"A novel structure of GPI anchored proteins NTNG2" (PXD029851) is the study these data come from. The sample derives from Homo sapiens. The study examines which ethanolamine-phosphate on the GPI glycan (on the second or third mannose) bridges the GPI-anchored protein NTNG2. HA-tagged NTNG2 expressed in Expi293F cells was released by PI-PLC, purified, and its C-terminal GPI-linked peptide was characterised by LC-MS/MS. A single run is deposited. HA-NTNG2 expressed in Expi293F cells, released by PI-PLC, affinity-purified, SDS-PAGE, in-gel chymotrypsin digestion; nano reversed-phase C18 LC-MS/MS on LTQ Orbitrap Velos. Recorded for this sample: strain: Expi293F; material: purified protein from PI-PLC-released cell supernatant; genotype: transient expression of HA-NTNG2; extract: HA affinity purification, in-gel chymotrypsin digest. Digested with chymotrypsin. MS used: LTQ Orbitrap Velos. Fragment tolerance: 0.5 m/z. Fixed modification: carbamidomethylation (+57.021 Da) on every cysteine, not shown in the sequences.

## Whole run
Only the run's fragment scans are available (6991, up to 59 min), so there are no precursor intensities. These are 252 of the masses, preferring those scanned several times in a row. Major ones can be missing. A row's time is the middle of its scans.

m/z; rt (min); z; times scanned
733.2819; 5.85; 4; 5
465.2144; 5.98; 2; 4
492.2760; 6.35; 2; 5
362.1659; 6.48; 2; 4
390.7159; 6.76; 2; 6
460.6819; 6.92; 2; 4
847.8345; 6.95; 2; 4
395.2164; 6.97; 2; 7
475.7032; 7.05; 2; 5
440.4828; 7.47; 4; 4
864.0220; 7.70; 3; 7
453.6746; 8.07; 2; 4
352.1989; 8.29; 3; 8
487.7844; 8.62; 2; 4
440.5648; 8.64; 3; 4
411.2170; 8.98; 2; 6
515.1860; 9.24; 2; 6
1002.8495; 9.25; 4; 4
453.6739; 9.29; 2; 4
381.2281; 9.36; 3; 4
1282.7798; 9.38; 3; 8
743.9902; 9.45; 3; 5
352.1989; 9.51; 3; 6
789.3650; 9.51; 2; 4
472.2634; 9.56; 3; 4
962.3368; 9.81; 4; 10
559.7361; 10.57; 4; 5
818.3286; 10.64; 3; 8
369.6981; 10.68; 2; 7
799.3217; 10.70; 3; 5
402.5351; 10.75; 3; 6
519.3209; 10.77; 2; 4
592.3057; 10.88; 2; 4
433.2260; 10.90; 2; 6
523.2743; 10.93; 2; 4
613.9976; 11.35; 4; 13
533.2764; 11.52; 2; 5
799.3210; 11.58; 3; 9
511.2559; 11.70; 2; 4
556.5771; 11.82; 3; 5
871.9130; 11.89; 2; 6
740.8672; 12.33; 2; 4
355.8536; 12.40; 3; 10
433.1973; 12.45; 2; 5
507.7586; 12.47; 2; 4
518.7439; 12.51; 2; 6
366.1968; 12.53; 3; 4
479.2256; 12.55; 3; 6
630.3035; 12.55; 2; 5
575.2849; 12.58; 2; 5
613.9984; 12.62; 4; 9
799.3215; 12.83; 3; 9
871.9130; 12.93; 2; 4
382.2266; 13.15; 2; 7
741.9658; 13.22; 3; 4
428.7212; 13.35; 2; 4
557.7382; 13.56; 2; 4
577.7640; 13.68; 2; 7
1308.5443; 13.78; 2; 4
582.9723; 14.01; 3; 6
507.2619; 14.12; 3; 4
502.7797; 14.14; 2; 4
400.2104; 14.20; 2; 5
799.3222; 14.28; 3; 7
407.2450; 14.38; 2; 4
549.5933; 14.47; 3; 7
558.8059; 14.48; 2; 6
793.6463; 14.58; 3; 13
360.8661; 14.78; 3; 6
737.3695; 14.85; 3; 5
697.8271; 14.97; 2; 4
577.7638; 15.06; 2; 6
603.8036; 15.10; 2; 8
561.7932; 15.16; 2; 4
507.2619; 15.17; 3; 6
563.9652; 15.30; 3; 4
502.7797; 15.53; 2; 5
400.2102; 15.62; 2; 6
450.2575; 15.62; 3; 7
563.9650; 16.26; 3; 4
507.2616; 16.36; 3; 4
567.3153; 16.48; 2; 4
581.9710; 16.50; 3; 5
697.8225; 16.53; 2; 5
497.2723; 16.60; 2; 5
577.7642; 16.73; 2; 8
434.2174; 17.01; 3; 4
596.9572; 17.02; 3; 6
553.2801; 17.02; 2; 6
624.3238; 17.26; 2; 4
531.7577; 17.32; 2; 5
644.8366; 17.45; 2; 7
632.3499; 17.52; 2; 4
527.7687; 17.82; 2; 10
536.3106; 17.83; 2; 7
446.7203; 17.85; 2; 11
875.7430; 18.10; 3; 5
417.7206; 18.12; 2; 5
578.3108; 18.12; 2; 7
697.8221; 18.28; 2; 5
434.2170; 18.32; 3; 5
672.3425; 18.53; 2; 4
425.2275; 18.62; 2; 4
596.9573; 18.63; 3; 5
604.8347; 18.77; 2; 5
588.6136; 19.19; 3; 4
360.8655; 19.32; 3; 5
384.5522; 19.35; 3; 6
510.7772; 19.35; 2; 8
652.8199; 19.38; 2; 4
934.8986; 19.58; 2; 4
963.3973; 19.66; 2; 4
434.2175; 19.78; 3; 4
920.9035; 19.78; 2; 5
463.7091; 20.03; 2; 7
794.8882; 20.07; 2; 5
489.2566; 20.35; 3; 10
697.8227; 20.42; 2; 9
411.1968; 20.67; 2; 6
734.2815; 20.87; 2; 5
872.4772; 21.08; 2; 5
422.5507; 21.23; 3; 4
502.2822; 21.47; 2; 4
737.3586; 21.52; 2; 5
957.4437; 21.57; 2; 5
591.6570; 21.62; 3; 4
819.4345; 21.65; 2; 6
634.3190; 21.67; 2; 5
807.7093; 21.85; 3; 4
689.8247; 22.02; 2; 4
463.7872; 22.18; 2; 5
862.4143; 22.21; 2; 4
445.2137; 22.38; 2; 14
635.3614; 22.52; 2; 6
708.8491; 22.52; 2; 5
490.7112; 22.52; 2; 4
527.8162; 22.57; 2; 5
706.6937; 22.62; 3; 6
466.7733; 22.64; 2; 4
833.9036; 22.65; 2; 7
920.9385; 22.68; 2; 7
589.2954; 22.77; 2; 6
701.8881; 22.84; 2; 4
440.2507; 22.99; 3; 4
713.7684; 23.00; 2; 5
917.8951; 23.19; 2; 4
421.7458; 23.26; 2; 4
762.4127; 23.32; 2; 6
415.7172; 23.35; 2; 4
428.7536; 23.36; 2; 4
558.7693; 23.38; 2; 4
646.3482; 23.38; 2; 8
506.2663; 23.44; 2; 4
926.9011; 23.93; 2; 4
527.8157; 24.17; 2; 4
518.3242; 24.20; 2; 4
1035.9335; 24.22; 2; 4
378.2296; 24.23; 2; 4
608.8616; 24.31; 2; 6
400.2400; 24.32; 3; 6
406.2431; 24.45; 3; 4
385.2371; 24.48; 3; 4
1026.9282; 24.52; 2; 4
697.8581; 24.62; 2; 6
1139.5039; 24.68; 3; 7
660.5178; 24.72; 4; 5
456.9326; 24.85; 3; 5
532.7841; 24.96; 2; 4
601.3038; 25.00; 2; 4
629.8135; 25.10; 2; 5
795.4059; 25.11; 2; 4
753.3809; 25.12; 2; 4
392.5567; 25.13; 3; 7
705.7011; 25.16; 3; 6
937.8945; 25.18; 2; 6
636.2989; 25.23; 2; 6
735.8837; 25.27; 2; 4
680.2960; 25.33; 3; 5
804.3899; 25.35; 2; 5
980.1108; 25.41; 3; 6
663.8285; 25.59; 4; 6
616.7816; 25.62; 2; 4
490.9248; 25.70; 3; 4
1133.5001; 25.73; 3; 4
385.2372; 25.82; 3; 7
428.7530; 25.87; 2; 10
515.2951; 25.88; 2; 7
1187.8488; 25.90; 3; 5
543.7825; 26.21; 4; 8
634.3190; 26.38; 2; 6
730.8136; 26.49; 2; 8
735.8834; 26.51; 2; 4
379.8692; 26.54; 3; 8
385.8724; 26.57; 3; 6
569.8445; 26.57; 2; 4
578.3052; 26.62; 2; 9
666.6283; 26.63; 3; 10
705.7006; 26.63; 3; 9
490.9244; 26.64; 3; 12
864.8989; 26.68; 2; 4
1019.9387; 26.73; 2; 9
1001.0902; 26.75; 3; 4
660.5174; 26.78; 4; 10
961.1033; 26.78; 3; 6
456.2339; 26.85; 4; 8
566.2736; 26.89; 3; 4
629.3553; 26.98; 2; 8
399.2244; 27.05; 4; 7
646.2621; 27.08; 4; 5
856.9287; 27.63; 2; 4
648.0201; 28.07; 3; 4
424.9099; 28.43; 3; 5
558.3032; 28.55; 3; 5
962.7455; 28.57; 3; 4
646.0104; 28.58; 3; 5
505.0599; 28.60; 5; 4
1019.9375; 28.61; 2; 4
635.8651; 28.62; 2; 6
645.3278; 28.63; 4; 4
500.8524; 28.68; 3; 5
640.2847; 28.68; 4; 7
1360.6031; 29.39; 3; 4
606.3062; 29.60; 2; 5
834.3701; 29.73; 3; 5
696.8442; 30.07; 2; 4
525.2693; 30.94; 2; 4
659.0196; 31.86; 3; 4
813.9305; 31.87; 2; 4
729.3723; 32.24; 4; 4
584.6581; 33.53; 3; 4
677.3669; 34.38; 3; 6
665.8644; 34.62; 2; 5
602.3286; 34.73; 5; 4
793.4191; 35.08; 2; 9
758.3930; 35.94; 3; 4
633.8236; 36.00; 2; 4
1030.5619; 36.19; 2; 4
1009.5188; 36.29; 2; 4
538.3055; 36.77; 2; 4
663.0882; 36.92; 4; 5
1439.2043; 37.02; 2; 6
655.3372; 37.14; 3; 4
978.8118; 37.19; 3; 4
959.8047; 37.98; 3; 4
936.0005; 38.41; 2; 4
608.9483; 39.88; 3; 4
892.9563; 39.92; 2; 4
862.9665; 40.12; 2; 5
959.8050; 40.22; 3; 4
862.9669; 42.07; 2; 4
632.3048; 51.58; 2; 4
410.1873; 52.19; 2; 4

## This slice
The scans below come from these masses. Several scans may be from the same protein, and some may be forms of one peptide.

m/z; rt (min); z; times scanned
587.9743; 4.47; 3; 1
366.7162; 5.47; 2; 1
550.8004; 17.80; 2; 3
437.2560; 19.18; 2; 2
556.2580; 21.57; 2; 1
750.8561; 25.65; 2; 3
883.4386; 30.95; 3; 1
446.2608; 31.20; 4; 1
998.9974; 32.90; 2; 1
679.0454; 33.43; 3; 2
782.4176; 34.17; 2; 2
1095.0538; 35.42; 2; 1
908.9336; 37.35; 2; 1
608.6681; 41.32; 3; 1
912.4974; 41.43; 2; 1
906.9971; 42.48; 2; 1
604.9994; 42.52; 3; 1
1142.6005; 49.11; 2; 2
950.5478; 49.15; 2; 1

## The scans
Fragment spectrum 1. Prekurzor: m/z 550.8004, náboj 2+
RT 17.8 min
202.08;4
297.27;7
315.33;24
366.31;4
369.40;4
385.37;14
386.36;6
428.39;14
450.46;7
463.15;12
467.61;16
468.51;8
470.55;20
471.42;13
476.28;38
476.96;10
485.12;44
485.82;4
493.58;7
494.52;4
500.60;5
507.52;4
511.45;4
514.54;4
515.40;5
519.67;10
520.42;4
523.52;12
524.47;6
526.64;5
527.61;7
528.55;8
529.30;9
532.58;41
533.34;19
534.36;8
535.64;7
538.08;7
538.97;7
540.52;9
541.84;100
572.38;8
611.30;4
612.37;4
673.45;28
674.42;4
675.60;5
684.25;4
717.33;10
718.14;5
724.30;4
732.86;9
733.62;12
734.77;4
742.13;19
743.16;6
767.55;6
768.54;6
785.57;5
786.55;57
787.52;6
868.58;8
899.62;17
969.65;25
Assignments:
- 471.42: y_4
- 572.38: y_5 +T
- 673.45: y_6 +T
- 786.55: y_7 +L
- 899.62: y_8 +I
- 450.46: y_8^2
- 315.33: b_3 +NSI
- 428.39: b_4 +L
- 529.30: b_5 +T
- 767.55: b_7 +TH
- 868.58: b_8 +T
- 969.65: b_9 +T
- 297.27: b_3-H2O
- 511.45: b_5-H2O
- 612.37: b_6-H2O
- 485.12: y_9-H2O^2 or b_9^2
- 541.84: parent-H2O^2
- 674.42: y_6+i
- 787.52: y_7+i
Top candidate: NSILTTHTTL
Reliability: secure, 99%
Source protein: Tubulin alpha-1A chain (TUBA1A, Q71U36) (or a close relative)

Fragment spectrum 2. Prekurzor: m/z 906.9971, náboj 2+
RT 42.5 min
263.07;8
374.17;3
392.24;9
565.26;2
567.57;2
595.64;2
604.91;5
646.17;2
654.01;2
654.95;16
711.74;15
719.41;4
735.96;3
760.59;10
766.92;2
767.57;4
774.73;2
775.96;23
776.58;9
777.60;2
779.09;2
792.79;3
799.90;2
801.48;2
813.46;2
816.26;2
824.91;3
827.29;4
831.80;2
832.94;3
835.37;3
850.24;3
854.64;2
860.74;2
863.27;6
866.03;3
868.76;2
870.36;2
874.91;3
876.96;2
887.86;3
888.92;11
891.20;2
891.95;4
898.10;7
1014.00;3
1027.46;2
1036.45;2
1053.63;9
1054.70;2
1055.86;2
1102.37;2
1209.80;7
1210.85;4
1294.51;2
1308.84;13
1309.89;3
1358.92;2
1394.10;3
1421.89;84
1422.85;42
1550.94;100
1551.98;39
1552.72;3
Assignments:
- 263.07: y_2 +PF
- 392.24: y_3 +E
- 760.59: y_6 +RVI
- 735.96: y_12^2
- 1053.63: b_9
- 1209.80: b_10 +R
- 1308.84: b_11 +V
- 654.95: b_11^2
- 1421.89: b_12 +I
- 711.74: b_12^2
- 1550.94: b_13 +E
- 775.96: b_13^2
- 374.17: y_3-H2O
- 898.10: parent-H2O^2
- 1054.70: b_9+i
- 1309.89: b_11+i
- 1422.85: b_12+i
- 1551.98: b_13+i
Top candidate: DNLLEQNLIRVIEPF
Reliability: secure, 99%
Source protein: 26S proteasome non-ATPase regulatory subunit 11 (PSMD11, O00231)

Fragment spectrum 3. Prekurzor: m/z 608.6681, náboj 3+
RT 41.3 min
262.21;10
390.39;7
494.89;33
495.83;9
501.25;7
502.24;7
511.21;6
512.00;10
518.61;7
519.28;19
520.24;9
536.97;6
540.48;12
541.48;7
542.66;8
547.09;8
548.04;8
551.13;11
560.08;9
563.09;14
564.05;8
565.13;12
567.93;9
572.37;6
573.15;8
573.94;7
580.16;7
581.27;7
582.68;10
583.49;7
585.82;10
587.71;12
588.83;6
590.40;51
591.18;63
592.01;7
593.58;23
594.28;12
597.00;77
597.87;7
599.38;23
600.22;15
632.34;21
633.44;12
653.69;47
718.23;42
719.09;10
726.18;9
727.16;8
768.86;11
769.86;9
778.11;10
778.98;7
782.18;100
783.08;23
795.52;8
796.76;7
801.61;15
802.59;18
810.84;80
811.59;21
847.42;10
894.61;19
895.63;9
Assignments:
- 262.21: y_2 +GW
- 390.39: y_3 +Q
- 519.28: y_4 +E
- 632.34: y_5 +L
- 802.59: y_7 +GI
- 551.13: y_10^2 +AVK
- 778.11: y_14^2
- 795.52: b_8
- 894.61: b_9 +V
- 512.00: b_10^2 +K
- 540.48: b_11^2 +G
- 597.00: b_12^2 +I
- 653.69: b_13^2 +L
- 718.23: b_14^2 +E
- 782.18: b_15^2 +Q
- 810.84: b_16^2 +G
- 501.25: y_4-H2O
- 502.24: y_4-NH3
- 895.63: b_9+i
Top candidate: VGLPVEEAVKGILEQGW
Reliability: secure, 99%
Source protein: COP9 signalosome complex subunit 8 (COPS8, Q99627)

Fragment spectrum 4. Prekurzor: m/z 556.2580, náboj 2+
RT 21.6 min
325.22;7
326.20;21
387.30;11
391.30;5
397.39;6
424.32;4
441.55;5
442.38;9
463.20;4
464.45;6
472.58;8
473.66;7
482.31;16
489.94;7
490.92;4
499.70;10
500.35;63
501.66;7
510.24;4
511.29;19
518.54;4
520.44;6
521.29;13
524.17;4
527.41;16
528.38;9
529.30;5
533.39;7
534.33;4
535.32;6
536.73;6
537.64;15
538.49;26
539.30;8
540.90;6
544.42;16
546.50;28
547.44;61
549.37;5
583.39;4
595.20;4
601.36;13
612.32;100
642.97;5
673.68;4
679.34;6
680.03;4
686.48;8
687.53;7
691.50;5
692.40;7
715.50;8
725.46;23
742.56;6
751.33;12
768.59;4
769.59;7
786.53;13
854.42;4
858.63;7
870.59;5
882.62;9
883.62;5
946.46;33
Assignments:
- 326.20: y_2 +CF
- 511.29: y_4 +NA
- 612.32: y_5 +T
- 725.46: y_6 +I
- 854.42: y_7 +E
- 387.30: b_4
- 500.35: b_5 +I
- 601.36: b_6 +T
- 715.50: b_7 +N
- 786.53: b_8 +A
- 946.46: b_9 +C
- 482.31: b_5-H2O
- 583.39: b_6-H2O
- 547.44: parent-H2O^2
Top candidate: SVAEITNACF
Reliability: secure, 99%
Source protein: Tubulin alpha-1A chain (TUBA1A, Q71U36) (or a close relative)

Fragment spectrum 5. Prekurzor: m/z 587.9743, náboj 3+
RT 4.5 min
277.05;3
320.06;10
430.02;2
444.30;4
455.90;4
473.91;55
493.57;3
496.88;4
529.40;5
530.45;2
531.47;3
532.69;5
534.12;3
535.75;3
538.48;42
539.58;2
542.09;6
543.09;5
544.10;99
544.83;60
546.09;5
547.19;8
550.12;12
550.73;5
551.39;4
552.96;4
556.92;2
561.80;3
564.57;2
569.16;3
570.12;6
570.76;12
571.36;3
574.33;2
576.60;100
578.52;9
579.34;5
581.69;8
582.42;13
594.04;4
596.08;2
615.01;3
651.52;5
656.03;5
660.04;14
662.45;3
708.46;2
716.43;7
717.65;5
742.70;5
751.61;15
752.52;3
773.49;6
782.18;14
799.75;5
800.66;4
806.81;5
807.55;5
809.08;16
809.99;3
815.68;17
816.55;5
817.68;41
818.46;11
Assignments:
- 662.45: y_6
- 660.04: y_11^2
- 782.18: y_13^2 +ED
- 817.68: y_14^2 +A
- 444.30: b_4
- 751.61: b_13^2
- 815.68: b_14^2 +K
- 544.10: b_14^3
- 582.42: parent-H2O^3
Top candidate: KAEDEKQRDKVSSKN
Reliability: secure, 99%
Source protein: Heat shock cognate 71 kDa protein (HSPA8, P11142)

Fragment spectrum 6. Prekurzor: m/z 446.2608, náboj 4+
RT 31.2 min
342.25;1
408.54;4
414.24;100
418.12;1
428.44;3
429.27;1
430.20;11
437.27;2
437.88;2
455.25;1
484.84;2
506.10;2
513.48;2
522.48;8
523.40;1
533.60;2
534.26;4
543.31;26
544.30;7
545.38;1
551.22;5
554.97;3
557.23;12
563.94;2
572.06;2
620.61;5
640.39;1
Assignments:
- 522.48: y_9^2
- 620.61: y_11^2 +PV
- 414.24: y_11^3
- 543.31: b_5
- 534.26: b_10^2
- 544.30: b_5+i
Top candidate: RGTLDPVEKALRDAKL
Reliability: secure, 99%
Source protein: Heat shock cognate 71 kDa protein (HSPA8, P11142)

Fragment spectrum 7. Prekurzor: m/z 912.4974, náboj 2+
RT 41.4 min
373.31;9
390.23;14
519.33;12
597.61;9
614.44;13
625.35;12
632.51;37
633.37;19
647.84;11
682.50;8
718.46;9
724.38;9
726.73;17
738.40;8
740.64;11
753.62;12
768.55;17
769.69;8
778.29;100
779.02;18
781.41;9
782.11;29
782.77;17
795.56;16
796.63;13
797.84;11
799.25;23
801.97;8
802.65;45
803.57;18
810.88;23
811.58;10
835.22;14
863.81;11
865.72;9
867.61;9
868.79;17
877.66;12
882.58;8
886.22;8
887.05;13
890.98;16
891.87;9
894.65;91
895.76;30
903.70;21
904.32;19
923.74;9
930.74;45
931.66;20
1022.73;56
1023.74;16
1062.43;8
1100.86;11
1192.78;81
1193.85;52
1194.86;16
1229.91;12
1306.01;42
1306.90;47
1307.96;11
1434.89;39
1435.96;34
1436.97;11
Same neutral mass as scan 3, in a different charge state and at about the same time. Shared peaks include scan 3's b_8, b_9, y_3, y_4, y_5, y_7 and y_14^2.
Assignments:
- 390.23: y_3 +QGW
- 519.33: y_4 +E
- 632.51: y_5 +L
- 802.65: y_7 +GI
- 930.74: y_8 +K
- 1100.86: y_10 +AV
- 1229.91: y_11 +E
- 778.29: y_14^2 +PVE
- 724.38: b_7
- 795.56: b_8 +A
- 894.65: b_9 +V
- 1022.73: b_10 +K
- 1192.78: b_12 +GI
- 1306.01: b_13 +L
- 1434.89: b_14 +E
- 373.31: y_3-NH3
- 614.44: y_5-H2O
- 903.70: parent-H2O^2
- 633.37: y_5+i
- 803.57: y_7+i
- 895.76: b_9+i
- 931.66: y_8+i
- 1023.74: b_10+i
- 1193.85: b_12+i
- 1435.96: b_14+i
Top candidate: VGLPVEEAVKGILEQGW
Reliability: secure, 99%
Source protein: COP9 signalosome complex subunit 8 (COPS8, Q99627)

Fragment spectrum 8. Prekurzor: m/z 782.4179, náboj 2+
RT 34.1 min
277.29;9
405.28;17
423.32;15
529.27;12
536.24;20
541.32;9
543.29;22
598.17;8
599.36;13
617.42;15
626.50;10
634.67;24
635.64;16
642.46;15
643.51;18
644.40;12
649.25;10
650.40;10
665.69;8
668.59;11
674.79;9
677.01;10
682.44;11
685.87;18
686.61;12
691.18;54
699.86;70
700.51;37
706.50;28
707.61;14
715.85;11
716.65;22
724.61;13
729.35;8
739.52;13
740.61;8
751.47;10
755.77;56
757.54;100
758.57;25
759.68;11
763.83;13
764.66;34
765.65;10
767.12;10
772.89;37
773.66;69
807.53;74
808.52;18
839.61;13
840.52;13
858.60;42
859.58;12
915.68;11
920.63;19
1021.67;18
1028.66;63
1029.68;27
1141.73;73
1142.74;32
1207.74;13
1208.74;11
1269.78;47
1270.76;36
Assignments:
- 423.32: y_3 +QEF
- 536.24: y_4 +L
- 706.50: y_6 +GL
- 807.53: y_7 +T
- 920.63: y_8 +I
- 1021.67: y_9 +T
- 1207.74: y_11 +GE
- 668.59: y_12^2 +K
- 543.29: b_5
- 644.40: b_6 +T
- 757.54: b_7 +I
- 858.60: b_8 +T
- 915.68: b_9 +G
- 1028.66: b_10 +L
- 1141.73: b_11 +L
- 1269.78: b_12 +Q
- 405.28: y_3-H2O
- 626.50: b_6-H2O
- 739.52: b_7-H2O
- 773.66: parent-H2O^2
- 707.61: y_6+i
- 758.57: b_7+i
- 808.52: y_7+i
- 859.58: b_8+i
- 1029.68: b_10+i
- 1142.74: b_11+i
- 1208.74: y_11+i
- 1270.76: b_12+i
Top candidate: VEKGETITGLLQEF
Reliability: secure, 99%
Source protein: Protein NDRG1 (NDRG1, Q92597)

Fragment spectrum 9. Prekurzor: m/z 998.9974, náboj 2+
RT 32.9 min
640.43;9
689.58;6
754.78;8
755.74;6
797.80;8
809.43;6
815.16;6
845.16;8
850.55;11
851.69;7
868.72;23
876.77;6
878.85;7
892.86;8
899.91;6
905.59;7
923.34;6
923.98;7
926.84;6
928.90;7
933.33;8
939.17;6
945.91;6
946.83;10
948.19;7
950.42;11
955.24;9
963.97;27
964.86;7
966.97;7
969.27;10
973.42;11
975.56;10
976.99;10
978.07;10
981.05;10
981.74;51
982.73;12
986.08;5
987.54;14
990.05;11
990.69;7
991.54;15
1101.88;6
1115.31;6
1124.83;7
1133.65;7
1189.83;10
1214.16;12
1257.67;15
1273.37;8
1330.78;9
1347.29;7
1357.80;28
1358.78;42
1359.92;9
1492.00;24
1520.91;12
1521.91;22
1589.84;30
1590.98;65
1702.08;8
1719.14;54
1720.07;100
Assignments: no assignments
Top candidate: not identified

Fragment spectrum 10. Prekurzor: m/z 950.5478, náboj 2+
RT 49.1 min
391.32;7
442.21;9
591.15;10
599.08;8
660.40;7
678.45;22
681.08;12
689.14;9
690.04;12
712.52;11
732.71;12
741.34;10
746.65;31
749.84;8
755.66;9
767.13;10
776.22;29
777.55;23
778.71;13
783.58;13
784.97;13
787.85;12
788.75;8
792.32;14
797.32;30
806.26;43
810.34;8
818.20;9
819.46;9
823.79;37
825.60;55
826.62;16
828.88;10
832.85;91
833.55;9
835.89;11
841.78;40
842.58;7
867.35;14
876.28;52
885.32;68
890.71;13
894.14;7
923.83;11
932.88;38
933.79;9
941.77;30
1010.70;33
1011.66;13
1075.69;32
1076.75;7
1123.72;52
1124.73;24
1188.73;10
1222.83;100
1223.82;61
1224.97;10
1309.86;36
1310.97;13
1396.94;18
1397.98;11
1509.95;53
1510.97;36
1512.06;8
Assignments:
- 391.32: y_4
- 678.45: y_7 +SSI
- 777.55: y_8 +V
- 890.71: y_9 +I
- 1075.69: y_11 +GQ
- 1188.73: y_12 +I
- 712.52: b_6
- 825.60: b_7 +I
- 1010.70: b_9 +GQ
- 1123.72: b_10 +I
- 1222.83: b_11 +V
- 1309.86: b_12 +S
- 1396.94: b_13 +S
- 1509.95: b_14 +I
- 755.66: b_14^2
- 806.26: b_15^2 +T
- 841.78: b_16^2 +A
- 885.32: b_17^2 +S
- 660.40: y_7-H2O
- 941.77: parent-H2O^2
- 778.71: y_8+i
- 826.62: b_7+i
- 1011.66: b_9+i
- 1076.75: y_11+i
- 1124.73: b_10+i
- 1223.82: b_11+i
- 1310.97: b_12+i
- 1397.98: b_13+i
- 1510.97: b_14+i
Top candidate: TNLNRLIGQIVSSITASL
Reliability: secure, 99%
Source protein: Tubulin alpha-1A chain (TUBA1A, Q71U36) (or a close relative)

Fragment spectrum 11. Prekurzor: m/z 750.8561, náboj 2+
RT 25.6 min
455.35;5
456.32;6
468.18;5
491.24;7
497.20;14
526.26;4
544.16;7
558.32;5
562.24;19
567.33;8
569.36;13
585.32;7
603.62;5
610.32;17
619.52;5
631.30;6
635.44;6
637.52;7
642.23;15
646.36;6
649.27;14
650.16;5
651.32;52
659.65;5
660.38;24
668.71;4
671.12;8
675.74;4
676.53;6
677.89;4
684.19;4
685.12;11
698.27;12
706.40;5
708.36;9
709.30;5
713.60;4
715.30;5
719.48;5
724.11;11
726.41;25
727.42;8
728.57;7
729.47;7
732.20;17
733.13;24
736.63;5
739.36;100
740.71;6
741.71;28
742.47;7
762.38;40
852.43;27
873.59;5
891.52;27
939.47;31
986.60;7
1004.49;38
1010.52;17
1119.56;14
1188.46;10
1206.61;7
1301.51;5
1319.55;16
Assignments:
- 497.20: y_4
- 610.32: y_5 +I
- 739.36: y_6 +E
- 852.43: y_7 +I
- 939.47: y_8 +S
- 1010.52: y_9 +A
- 491.24: b_5
- 562.24: b_6 +A
- 649.27: b_7 +S
- 762.38: b_8 +I
- 891.52: b_9 +E
- 1004.49: b_10 +I
- 1119.56: b_11 +D
- 1206.61: b_12 +S
- 1319.55: b_13 +L
- 544.16: b_6-H2O
- 631.30: b_7-H2O
- 986.60: b_10-H2O
- 1188.46: b_12-H2O
- 741.71: parent-H2O^2
- 650.16: b_7+i
Top candidate: SSSTQASIEIDSLY
Reliability: secure, 99%
Source protein: Heat shock cognate 71 kDa protein (HSPA8, P11142) (or a close relative)

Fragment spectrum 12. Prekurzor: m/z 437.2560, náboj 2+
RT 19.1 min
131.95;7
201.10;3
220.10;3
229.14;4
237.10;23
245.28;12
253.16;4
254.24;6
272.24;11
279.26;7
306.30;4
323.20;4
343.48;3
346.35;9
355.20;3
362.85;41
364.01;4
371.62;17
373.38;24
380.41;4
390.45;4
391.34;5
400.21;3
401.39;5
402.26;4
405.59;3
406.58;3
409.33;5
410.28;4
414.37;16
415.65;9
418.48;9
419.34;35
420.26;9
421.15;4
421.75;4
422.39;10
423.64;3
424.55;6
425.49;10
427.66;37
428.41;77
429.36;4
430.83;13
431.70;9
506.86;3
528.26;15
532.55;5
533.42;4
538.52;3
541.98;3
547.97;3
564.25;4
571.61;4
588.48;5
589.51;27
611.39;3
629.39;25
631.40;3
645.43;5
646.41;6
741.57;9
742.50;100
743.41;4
Assignments:
- 742.50: b_6
- 355.20: b_3-H2O
- 245.28: y_2 or b_2
- 373.38: y_3 or b_3
- 629.39: b_5 or y_5
- 428.41: parent-H2O^2
- 743.41: b_6+i
Top candidate: EDKQKIL
Reliability: favoured, 65%
Source protein: Heat shock cognate 71 kDa protein (HSPA8, P11142), if the peptide is right

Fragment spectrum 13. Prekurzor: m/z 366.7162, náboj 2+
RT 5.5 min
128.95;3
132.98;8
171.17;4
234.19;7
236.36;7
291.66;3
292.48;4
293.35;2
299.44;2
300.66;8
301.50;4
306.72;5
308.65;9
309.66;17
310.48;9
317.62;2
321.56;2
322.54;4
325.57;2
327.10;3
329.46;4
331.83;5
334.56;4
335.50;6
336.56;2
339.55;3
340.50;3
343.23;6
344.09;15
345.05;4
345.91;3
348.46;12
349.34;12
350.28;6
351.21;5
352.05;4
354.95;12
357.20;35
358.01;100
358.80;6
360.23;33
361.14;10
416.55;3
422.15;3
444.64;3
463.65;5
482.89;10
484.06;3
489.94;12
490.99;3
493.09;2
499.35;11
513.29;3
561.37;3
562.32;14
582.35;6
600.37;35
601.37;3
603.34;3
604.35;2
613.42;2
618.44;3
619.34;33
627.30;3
Assignments:
- 132.98: y_1 +N
- 234.19: y_2 +T
- 562.32: y_5 +KTV
- 619.34: y_6 +G
- 171.17: b_2 +LG
- 499.35: b_5 +KTV
- 600.37: b_6 +T
- 300.66: b_6^2
- 582.35: b_6-H2O
- 358.01: parent-H2O^2
Top candidate: LGKTVTN
Reliability: secure, 98%
Source protein: Heat shock cognate 71 kDa protein (HSPA8, P11142) (or a close relative)

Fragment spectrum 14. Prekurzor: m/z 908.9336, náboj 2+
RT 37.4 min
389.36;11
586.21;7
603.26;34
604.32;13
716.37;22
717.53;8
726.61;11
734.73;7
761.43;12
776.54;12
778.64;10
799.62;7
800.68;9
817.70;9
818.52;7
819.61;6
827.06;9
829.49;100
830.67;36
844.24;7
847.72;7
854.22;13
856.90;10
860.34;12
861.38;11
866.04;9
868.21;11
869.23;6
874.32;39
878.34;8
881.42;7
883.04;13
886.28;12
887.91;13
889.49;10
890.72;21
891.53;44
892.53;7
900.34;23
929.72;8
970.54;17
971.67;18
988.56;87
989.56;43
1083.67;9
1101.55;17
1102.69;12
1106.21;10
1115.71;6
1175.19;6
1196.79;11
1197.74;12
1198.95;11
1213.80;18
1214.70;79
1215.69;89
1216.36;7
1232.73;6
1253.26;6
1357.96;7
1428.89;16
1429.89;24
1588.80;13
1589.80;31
Assignments:
- 389.36: y_3 +CPL
- 603.26: y_5 +DV
- 716.37: y_6 +L
- 829.49: y_7 +L
- 1213.80: y_11
- 1429.89: y_13 +DT
- 776.54: b_8
- 889.49: b_9 +L
- 988.56: b_10 +V
- 1101.55: b_11 +L
- 1214.70: b_12 +L
- 1428.89: b_14 +DV
- 1588.80: b_15 +C
- 586.21: b_6-H2O
- 970.54: b_10-H2O
- 1083.67: b_11-H2O
- 1196.79: b_12-H2O
- 1197.74: b_12-NH3
- 900.34: parent-H2O^2
- 717.53: y_6+i
- 830.67: y_7+i
- 989.56: b_10+i
- 1102.69: b_11+i
Top candidate: SGDQDTGDLVLLDVCPL
Reliability: secure, 99%
Source protein: Endoplasmic reticulum chaperone BiP (HSPA5, P11021)

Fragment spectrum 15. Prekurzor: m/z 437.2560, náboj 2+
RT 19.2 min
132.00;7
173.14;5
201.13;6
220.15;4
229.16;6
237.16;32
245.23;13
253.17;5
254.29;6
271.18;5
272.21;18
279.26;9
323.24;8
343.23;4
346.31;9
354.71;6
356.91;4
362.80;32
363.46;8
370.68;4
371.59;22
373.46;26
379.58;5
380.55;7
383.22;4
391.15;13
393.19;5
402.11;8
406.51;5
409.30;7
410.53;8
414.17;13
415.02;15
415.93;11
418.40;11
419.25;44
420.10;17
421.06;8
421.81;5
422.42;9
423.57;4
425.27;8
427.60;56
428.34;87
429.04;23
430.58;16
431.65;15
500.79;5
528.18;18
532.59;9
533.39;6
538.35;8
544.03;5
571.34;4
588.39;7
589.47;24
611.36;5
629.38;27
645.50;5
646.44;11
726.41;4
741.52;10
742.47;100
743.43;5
Assignments:
- 742.47: b_6
- 726.41: y_6-H2O
- 611.36: b_5-H2O
- 245.23: y_2 or b_2
- 373.46: y_3 or b_3
- 629.38: b_5 or y_5
- 428.34: parent-H2O^2
- 743.43: b_6+i
Top candidate: EDKQKIL
Reliability: probable, 85%
Source protein: Heat shock cognate 71 kDa protein (HSPA8, P11142)

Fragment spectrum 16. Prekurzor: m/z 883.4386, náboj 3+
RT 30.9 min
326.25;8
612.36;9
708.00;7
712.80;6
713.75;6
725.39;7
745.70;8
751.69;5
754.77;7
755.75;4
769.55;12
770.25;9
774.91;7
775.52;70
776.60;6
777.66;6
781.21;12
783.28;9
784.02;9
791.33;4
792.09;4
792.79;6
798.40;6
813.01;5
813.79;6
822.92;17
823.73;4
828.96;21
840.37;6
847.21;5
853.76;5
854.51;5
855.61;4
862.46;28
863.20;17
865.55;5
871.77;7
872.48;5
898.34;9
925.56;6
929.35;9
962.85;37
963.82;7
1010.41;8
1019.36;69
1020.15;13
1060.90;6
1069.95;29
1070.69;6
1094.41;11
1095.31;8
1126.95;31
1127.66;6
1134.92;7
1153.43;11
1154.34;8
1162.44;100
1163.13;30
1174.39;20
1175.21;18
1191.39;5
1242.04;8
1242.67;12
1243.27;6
Relative to scan 4, the neutral mass is about 1536.79 Da heavier. Shared peaks include that scan's y_2, y_5, y_6 and y_7.
Assignments:
- 326.25: y_2 +CF
- 612.36: y_5 +TNA
- 725.39: y_6 +I
- 854.51: y_7 +E
- 925.56: y_8 +A
- 712.80: b_13^2
- 769.55: b_14^2 +L
- 813.01: b_15^2 +S
- 862.46: b_16^2 +V
- 898.34: b_17^2 +A
- 962.85: b_18^2 +E
- 1019.36: b_19^2 +I
- 1069.95: b_20^2 +T
- 1126.95: b_21^2 +N
- 1162.44: b_22^2 +A
- 775.52: b_22^3
- 1242.04: b_23^2 +C
- 1094.41: y_10-NH3
- 1095.31: y_10-NH3+i
Top candidate: APVISAEKAYHEQLSVAEITNACF
Reliability: secure, 99%
Source protein: Tubulin alpha-1A chain (TUBA1A, Q71U36) (or a close relative)

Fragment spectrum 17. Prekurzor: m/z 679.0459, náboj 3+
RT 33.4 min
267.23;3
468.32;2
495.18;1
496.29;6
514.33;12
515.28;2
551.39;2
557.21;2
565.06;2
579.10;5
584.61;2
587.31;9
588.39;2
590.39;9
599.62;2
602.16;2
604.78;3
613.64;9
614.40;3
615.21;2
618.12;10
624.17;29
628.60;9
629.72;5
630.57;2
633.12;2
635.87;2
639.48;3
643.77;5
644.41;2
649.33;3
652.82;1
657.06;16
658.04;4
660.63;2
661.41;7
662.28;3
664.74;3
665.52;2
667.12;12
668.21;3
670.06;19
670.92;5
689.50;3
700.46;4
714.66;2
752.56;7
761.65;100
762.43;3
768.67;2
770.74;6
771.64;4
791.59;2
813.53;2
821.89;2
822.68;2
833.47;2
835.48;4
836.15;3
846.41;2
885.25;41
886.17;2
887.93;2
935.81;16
Assignments:
- 267.23: y_2 +TF
- 833.47: y_7
- 628.60: y_11^2
- 761.65: y_14^2 +PPA
- 514.33: b_5
- 835.48: b_16^2
- 885.25: b_17^2 +V
- 935.81: b_18^2 +T
- 590.39: y_5-H2O
- 496.29: b_5-H2O
- 515.28: b_5+i
Top candidate: ELTGIPPAPR(me)GVPQIEVTF
Reliability: probable, 85%
Source protein: Heat shock cognate 71 kDa protein (HSPA8, P11142)

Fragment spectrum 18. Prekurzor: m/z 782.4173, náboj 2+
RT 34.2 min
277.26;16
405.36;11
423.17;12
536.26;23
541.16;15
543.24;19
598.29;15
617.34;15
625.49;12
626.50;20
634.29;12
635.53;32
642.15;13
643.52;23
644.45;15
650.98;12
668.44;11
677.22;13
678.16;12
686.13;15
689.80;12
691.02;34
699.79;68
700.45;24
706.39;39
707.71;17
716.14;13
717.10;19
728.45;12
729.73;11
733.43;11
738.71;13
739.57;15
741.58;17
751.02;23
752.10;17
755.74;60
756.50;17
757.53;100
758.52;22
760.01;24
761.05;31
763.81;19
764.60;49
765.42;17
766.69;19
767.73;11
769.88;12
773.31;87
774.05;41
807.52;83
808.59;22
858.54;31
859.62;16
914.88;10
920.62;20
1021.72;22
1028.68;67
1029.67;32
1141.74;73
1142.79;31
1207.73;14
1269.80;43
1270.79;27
Same precursor as scan 8 and at about the same time. The peaks in common include that scan's y_3, y_4, y_6, y_7, y_8, y_9, y_11 and y_12^2.
Assignments:
- 423.17: y_3 +QEF
- 536.26: y_4 +L
- 706.39: y_6 +GL
- 807.52: y_7 +T
- 920.62: y_8 +I
- 1021.72: y_9 +T
- 1207.73: y_11 +GE
- 668.44: y_12^2 +K
- 543.24: b_5
- 644.45: b_6 +T
- 757.53: b_7 +I
- 858.54: b_8 +T
- 1028.68: b_10 +GL
- 1141.74: b_11 +L
- 1269.80: b_12 +Q
- 635.53: b_12^2
- 626.50: b_6-H2O
- 739.57: b_7-H2O
- 773.31: parent-H2O^2
- 758.52: b_7+i
- 808.59: y_7+i
- 859.62: b_8+i
- 1029.67: b_10+i
- 1142.79: b_11+i
- 1270.79: b_12+i
Top candidate: VEKGETITGLLQEF
Reliability: secure, 99%
Source protein: Protein NDRG1 (NDRG1, Q92597)

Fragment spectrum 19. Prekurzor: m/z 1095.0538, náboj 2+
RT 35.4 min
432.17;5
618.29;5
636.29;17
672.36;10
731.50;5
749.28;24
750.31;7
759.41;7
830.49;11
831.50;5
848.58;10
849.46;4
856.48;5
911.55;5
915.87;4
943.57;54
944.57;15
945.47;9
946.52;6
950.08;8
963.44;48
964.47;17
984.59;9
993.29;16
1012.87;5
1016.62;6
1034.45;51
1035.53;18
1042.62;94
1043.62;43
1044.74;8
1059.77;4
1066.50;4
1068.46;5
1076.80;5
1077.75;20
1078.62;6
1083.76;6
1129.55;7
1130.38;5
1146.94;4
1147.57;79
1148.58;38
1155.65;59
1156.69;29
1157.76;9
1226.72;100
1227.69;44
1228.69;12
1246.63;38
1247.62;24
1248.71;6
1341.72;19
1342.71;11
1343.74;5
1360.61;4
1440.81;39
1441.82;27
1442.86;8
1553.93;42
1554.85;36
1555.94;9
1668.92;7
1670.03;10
Assignments:
- 636.29: y_5
- 749.28: y_6 +I
- 848.58: y_7 +V
- 963.44: y_8 +D
- 1034.45: y_9 +A
- 1147.57: y_10 +L
- 1246.63: y_11 +V
- 1066.50: y_19^2
- 830.49: b_8
- 943.57: b_9 +I
- 1042.62: b_10 +V
- 1155.65: b_11 +L
- 1226.72: b_12 +A
- 1341.72: b_13 +D
- 1440.81: b_14 +V
- 1553.93: b_15 +I
- 1668.92: b_16 +D
- 993.29: b_19^2 +NDS
- 618.29: y_5-H2O
- 1129.55: y_10-H2O
- 750.31: y_6+i
- 831.50: b_8+i
- 849.46: y_7+i
- 944.57: b_9+i
- 964.47: y_8+i
- 1035.53: y_9+i
- 1043.62: b_10+i
- 1130.38: y_10-H2O+i
- 1148.58: y_10+i
- 1156.69: b_11+i
- 1227.69: b_12+i
- 1247.62: y_11+i
- 1441.82: b_14+i
- 1554.85: b_15+i
Top candidate: GVDVTTKEIVLADVIDNDSW
Reliability: secure, 99%
Source protein: Bifunctional phosphoribosylaminoimidazole carboxylase/phosphoribosylaminoimidazole succinocarboxamide synthetase (PAICS, P22234)

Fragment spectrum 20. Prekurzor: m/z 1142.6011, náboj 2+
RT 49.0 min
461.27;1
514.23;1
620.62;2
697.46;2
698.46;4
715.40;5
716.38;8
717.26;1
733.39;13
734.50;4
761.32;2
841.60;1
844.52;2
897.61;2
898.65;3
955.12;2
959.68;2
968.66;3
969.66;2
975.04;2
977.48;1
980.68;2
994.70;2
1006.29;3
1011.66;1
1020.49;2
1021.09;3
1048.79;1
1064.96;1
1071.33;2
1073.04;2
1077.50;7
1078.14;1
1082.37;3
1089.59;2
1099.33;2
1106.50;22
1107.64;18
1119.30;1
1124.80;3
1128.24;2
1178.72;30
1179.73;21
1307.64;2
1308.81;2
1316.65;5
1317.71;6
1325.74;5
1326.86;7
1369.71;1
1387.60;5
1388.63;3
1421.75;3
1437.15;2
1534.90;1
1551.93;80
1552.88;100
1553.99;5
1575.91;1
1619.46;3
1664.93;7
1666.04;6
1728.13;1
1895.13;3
Assignments:
- 897.61: y_8
- 968.66: y_9 +A
- 1178.72: y_11 +PI
- 1325.74: y_12 +F
- 1551.93: y_14 +PE
- 1664.93: y_15 +I
- 1895.13: y_17 +TE
- 733.39: b_7
- 1106.50: b_10 +PEF
- 1316.65: b_12 +PI
- 1387.60: b_13 +A
- 715.40: b_7-H2O
- 716.38: b_7-NH3
- 1089.59: b_10-NH3
- 1369.71: b_13-H2O
- 717.26: b_7-NH3+i
- 734.50: b_7+i
- 969.66: y_9+i
- 1107.64: b_10+i
- 1179.73: y_11+i
- 1388.63: b_13+i
- 1666.04: y_15+i
Top candidate: TNSSTEIPEFPIAPEIALELL
Reliability: probable, 90%
Source protein: Elongin-C (ELOC, Q15369)

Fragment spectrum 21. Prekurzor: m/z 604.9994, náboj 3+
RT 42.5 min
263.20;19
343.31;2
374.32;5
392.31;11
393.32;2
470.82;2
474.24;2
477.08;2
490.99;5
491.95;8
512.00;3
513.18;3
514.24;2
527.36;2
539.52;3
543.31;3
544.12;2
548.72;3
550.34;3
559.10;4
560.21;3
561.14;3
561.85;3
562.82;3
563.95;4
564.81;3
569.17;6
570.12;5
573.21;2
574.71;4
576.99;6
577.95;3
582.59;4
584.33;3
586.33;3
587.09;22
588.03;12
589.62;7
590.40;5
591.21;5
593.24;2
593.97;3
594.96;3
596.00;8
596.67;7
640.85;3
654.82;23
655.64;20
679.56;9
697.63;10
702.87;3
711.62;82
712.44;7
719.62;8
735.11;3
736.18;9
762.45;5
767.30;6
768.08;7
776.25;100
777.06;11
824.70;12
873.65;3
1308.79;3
Same neutral mass as scan 2, at another charge and at about the same time. The peaks in common include that scan's b_11, b_11^2, b_12^2, b_13^2, y_2, y_3 and y_12^2.
Assignments:
- 263.20: y_2 +PF
- 392.31: y_3 +E
- 873.65: y_7
- 679.56: y_11^2
- 736.18: y_12^2 +L
- 343.31: b_3 +DNL
- 470.82: b_8^2
- 527.36: b_9^2 +I
- 1308.79: b_11 +RV
- 654.82: b_11^2
- 711.62: b_12^2 +I
- 776.25: b_13^2 +E
- 824.70: b_14^2 +P
- 586.33: y_5-H2O
- 393.32: y_3+i
Top candidate: DNLLEQNLIRVIEPF
Reliability: secure, 98%
Source protein: 26S proteasome non-ATPase regulatory subunit 11 (PSMD11, O00231)

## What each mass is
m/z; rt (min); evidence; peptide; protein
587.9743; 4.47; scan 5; KAEDEKQRDKVSSKN; HSPA8
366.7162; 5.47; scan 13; LGKTVTN; HSPA8 (or a close relative)
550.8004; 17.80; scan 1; NSILTTHTTL; TUBA1A (or a close relative)
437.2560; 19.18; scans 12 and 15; EDKQKIL; HSPA8
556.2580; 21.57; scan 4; SVAEITNACF; TUBA1A (or a close relative)
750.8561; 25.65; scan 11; SSSTQASIEIDSLY; HSPA8 (or a close relative)
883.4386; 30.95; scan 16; APVISAEKAYHEQLSVAEITNACF; TUBA1A (or a close relative)
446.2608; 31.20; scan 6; RGTLDPVEKALRDAKL; HSPA8
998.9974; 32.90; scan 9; unknown; -
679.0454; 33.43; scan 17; ELTGIPPAPR(me)GVPQIEVTF; HSPA8
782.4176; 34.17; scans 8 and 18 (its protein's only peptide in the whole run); VEKGETITGLLQEF; NDRG1 (rests on one peptide)
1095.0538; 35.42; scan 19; GVDVTTKEIVLADVIDNDSW; PAICS
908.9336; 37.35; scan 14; SGDQDTGDLVLLDVCPL; HSPA5
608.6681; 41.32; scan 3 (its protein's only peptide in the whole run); VGLPVEEAVKGILEQGW; COPS8 (rests on one peptide)
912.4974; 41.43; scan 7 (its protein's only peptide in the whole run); VGLPVEEAVKGILEQGW; COPS8 (rests on one peptide)
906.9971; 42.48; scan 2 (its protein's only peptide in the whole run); DNLLEQNLIRVIEPF; PSMD11 (rests on one peptide)
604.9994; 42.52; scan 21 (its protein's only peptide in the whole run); DNLLEQNLIRVIEPF; PSMD11 (rests on one peptide)
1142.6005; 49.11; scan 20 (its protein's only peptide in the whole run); TNSSTEIPEFPIAPEIALELL; ELOC (rests on one peptide)
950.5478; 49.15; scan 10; TNLNRLIGQIVSSITASL; TUBA1A (or a close relative)

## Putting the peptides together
- Scans 1, 4, 10 and 16: 4 peptides of Tubulin alpha-1A chain (TUBA1A, Q71U36). These scans cover residues 186-195, 225-242 and 273-296 of its 451 residues. Each could also come from a close relative.
- Scans 5, 6, 11, 13, 15 and 17: 6 peptides of Heat shock cognate 71 kDa protein (HSPA8, P11142). These scans cover residues 135-141, 275-288, 311-326, 460-478, 526-540 and 565-571 of its 646 residues. 2 of the peptides could also come from a close relative. Scan 12 may belong here too.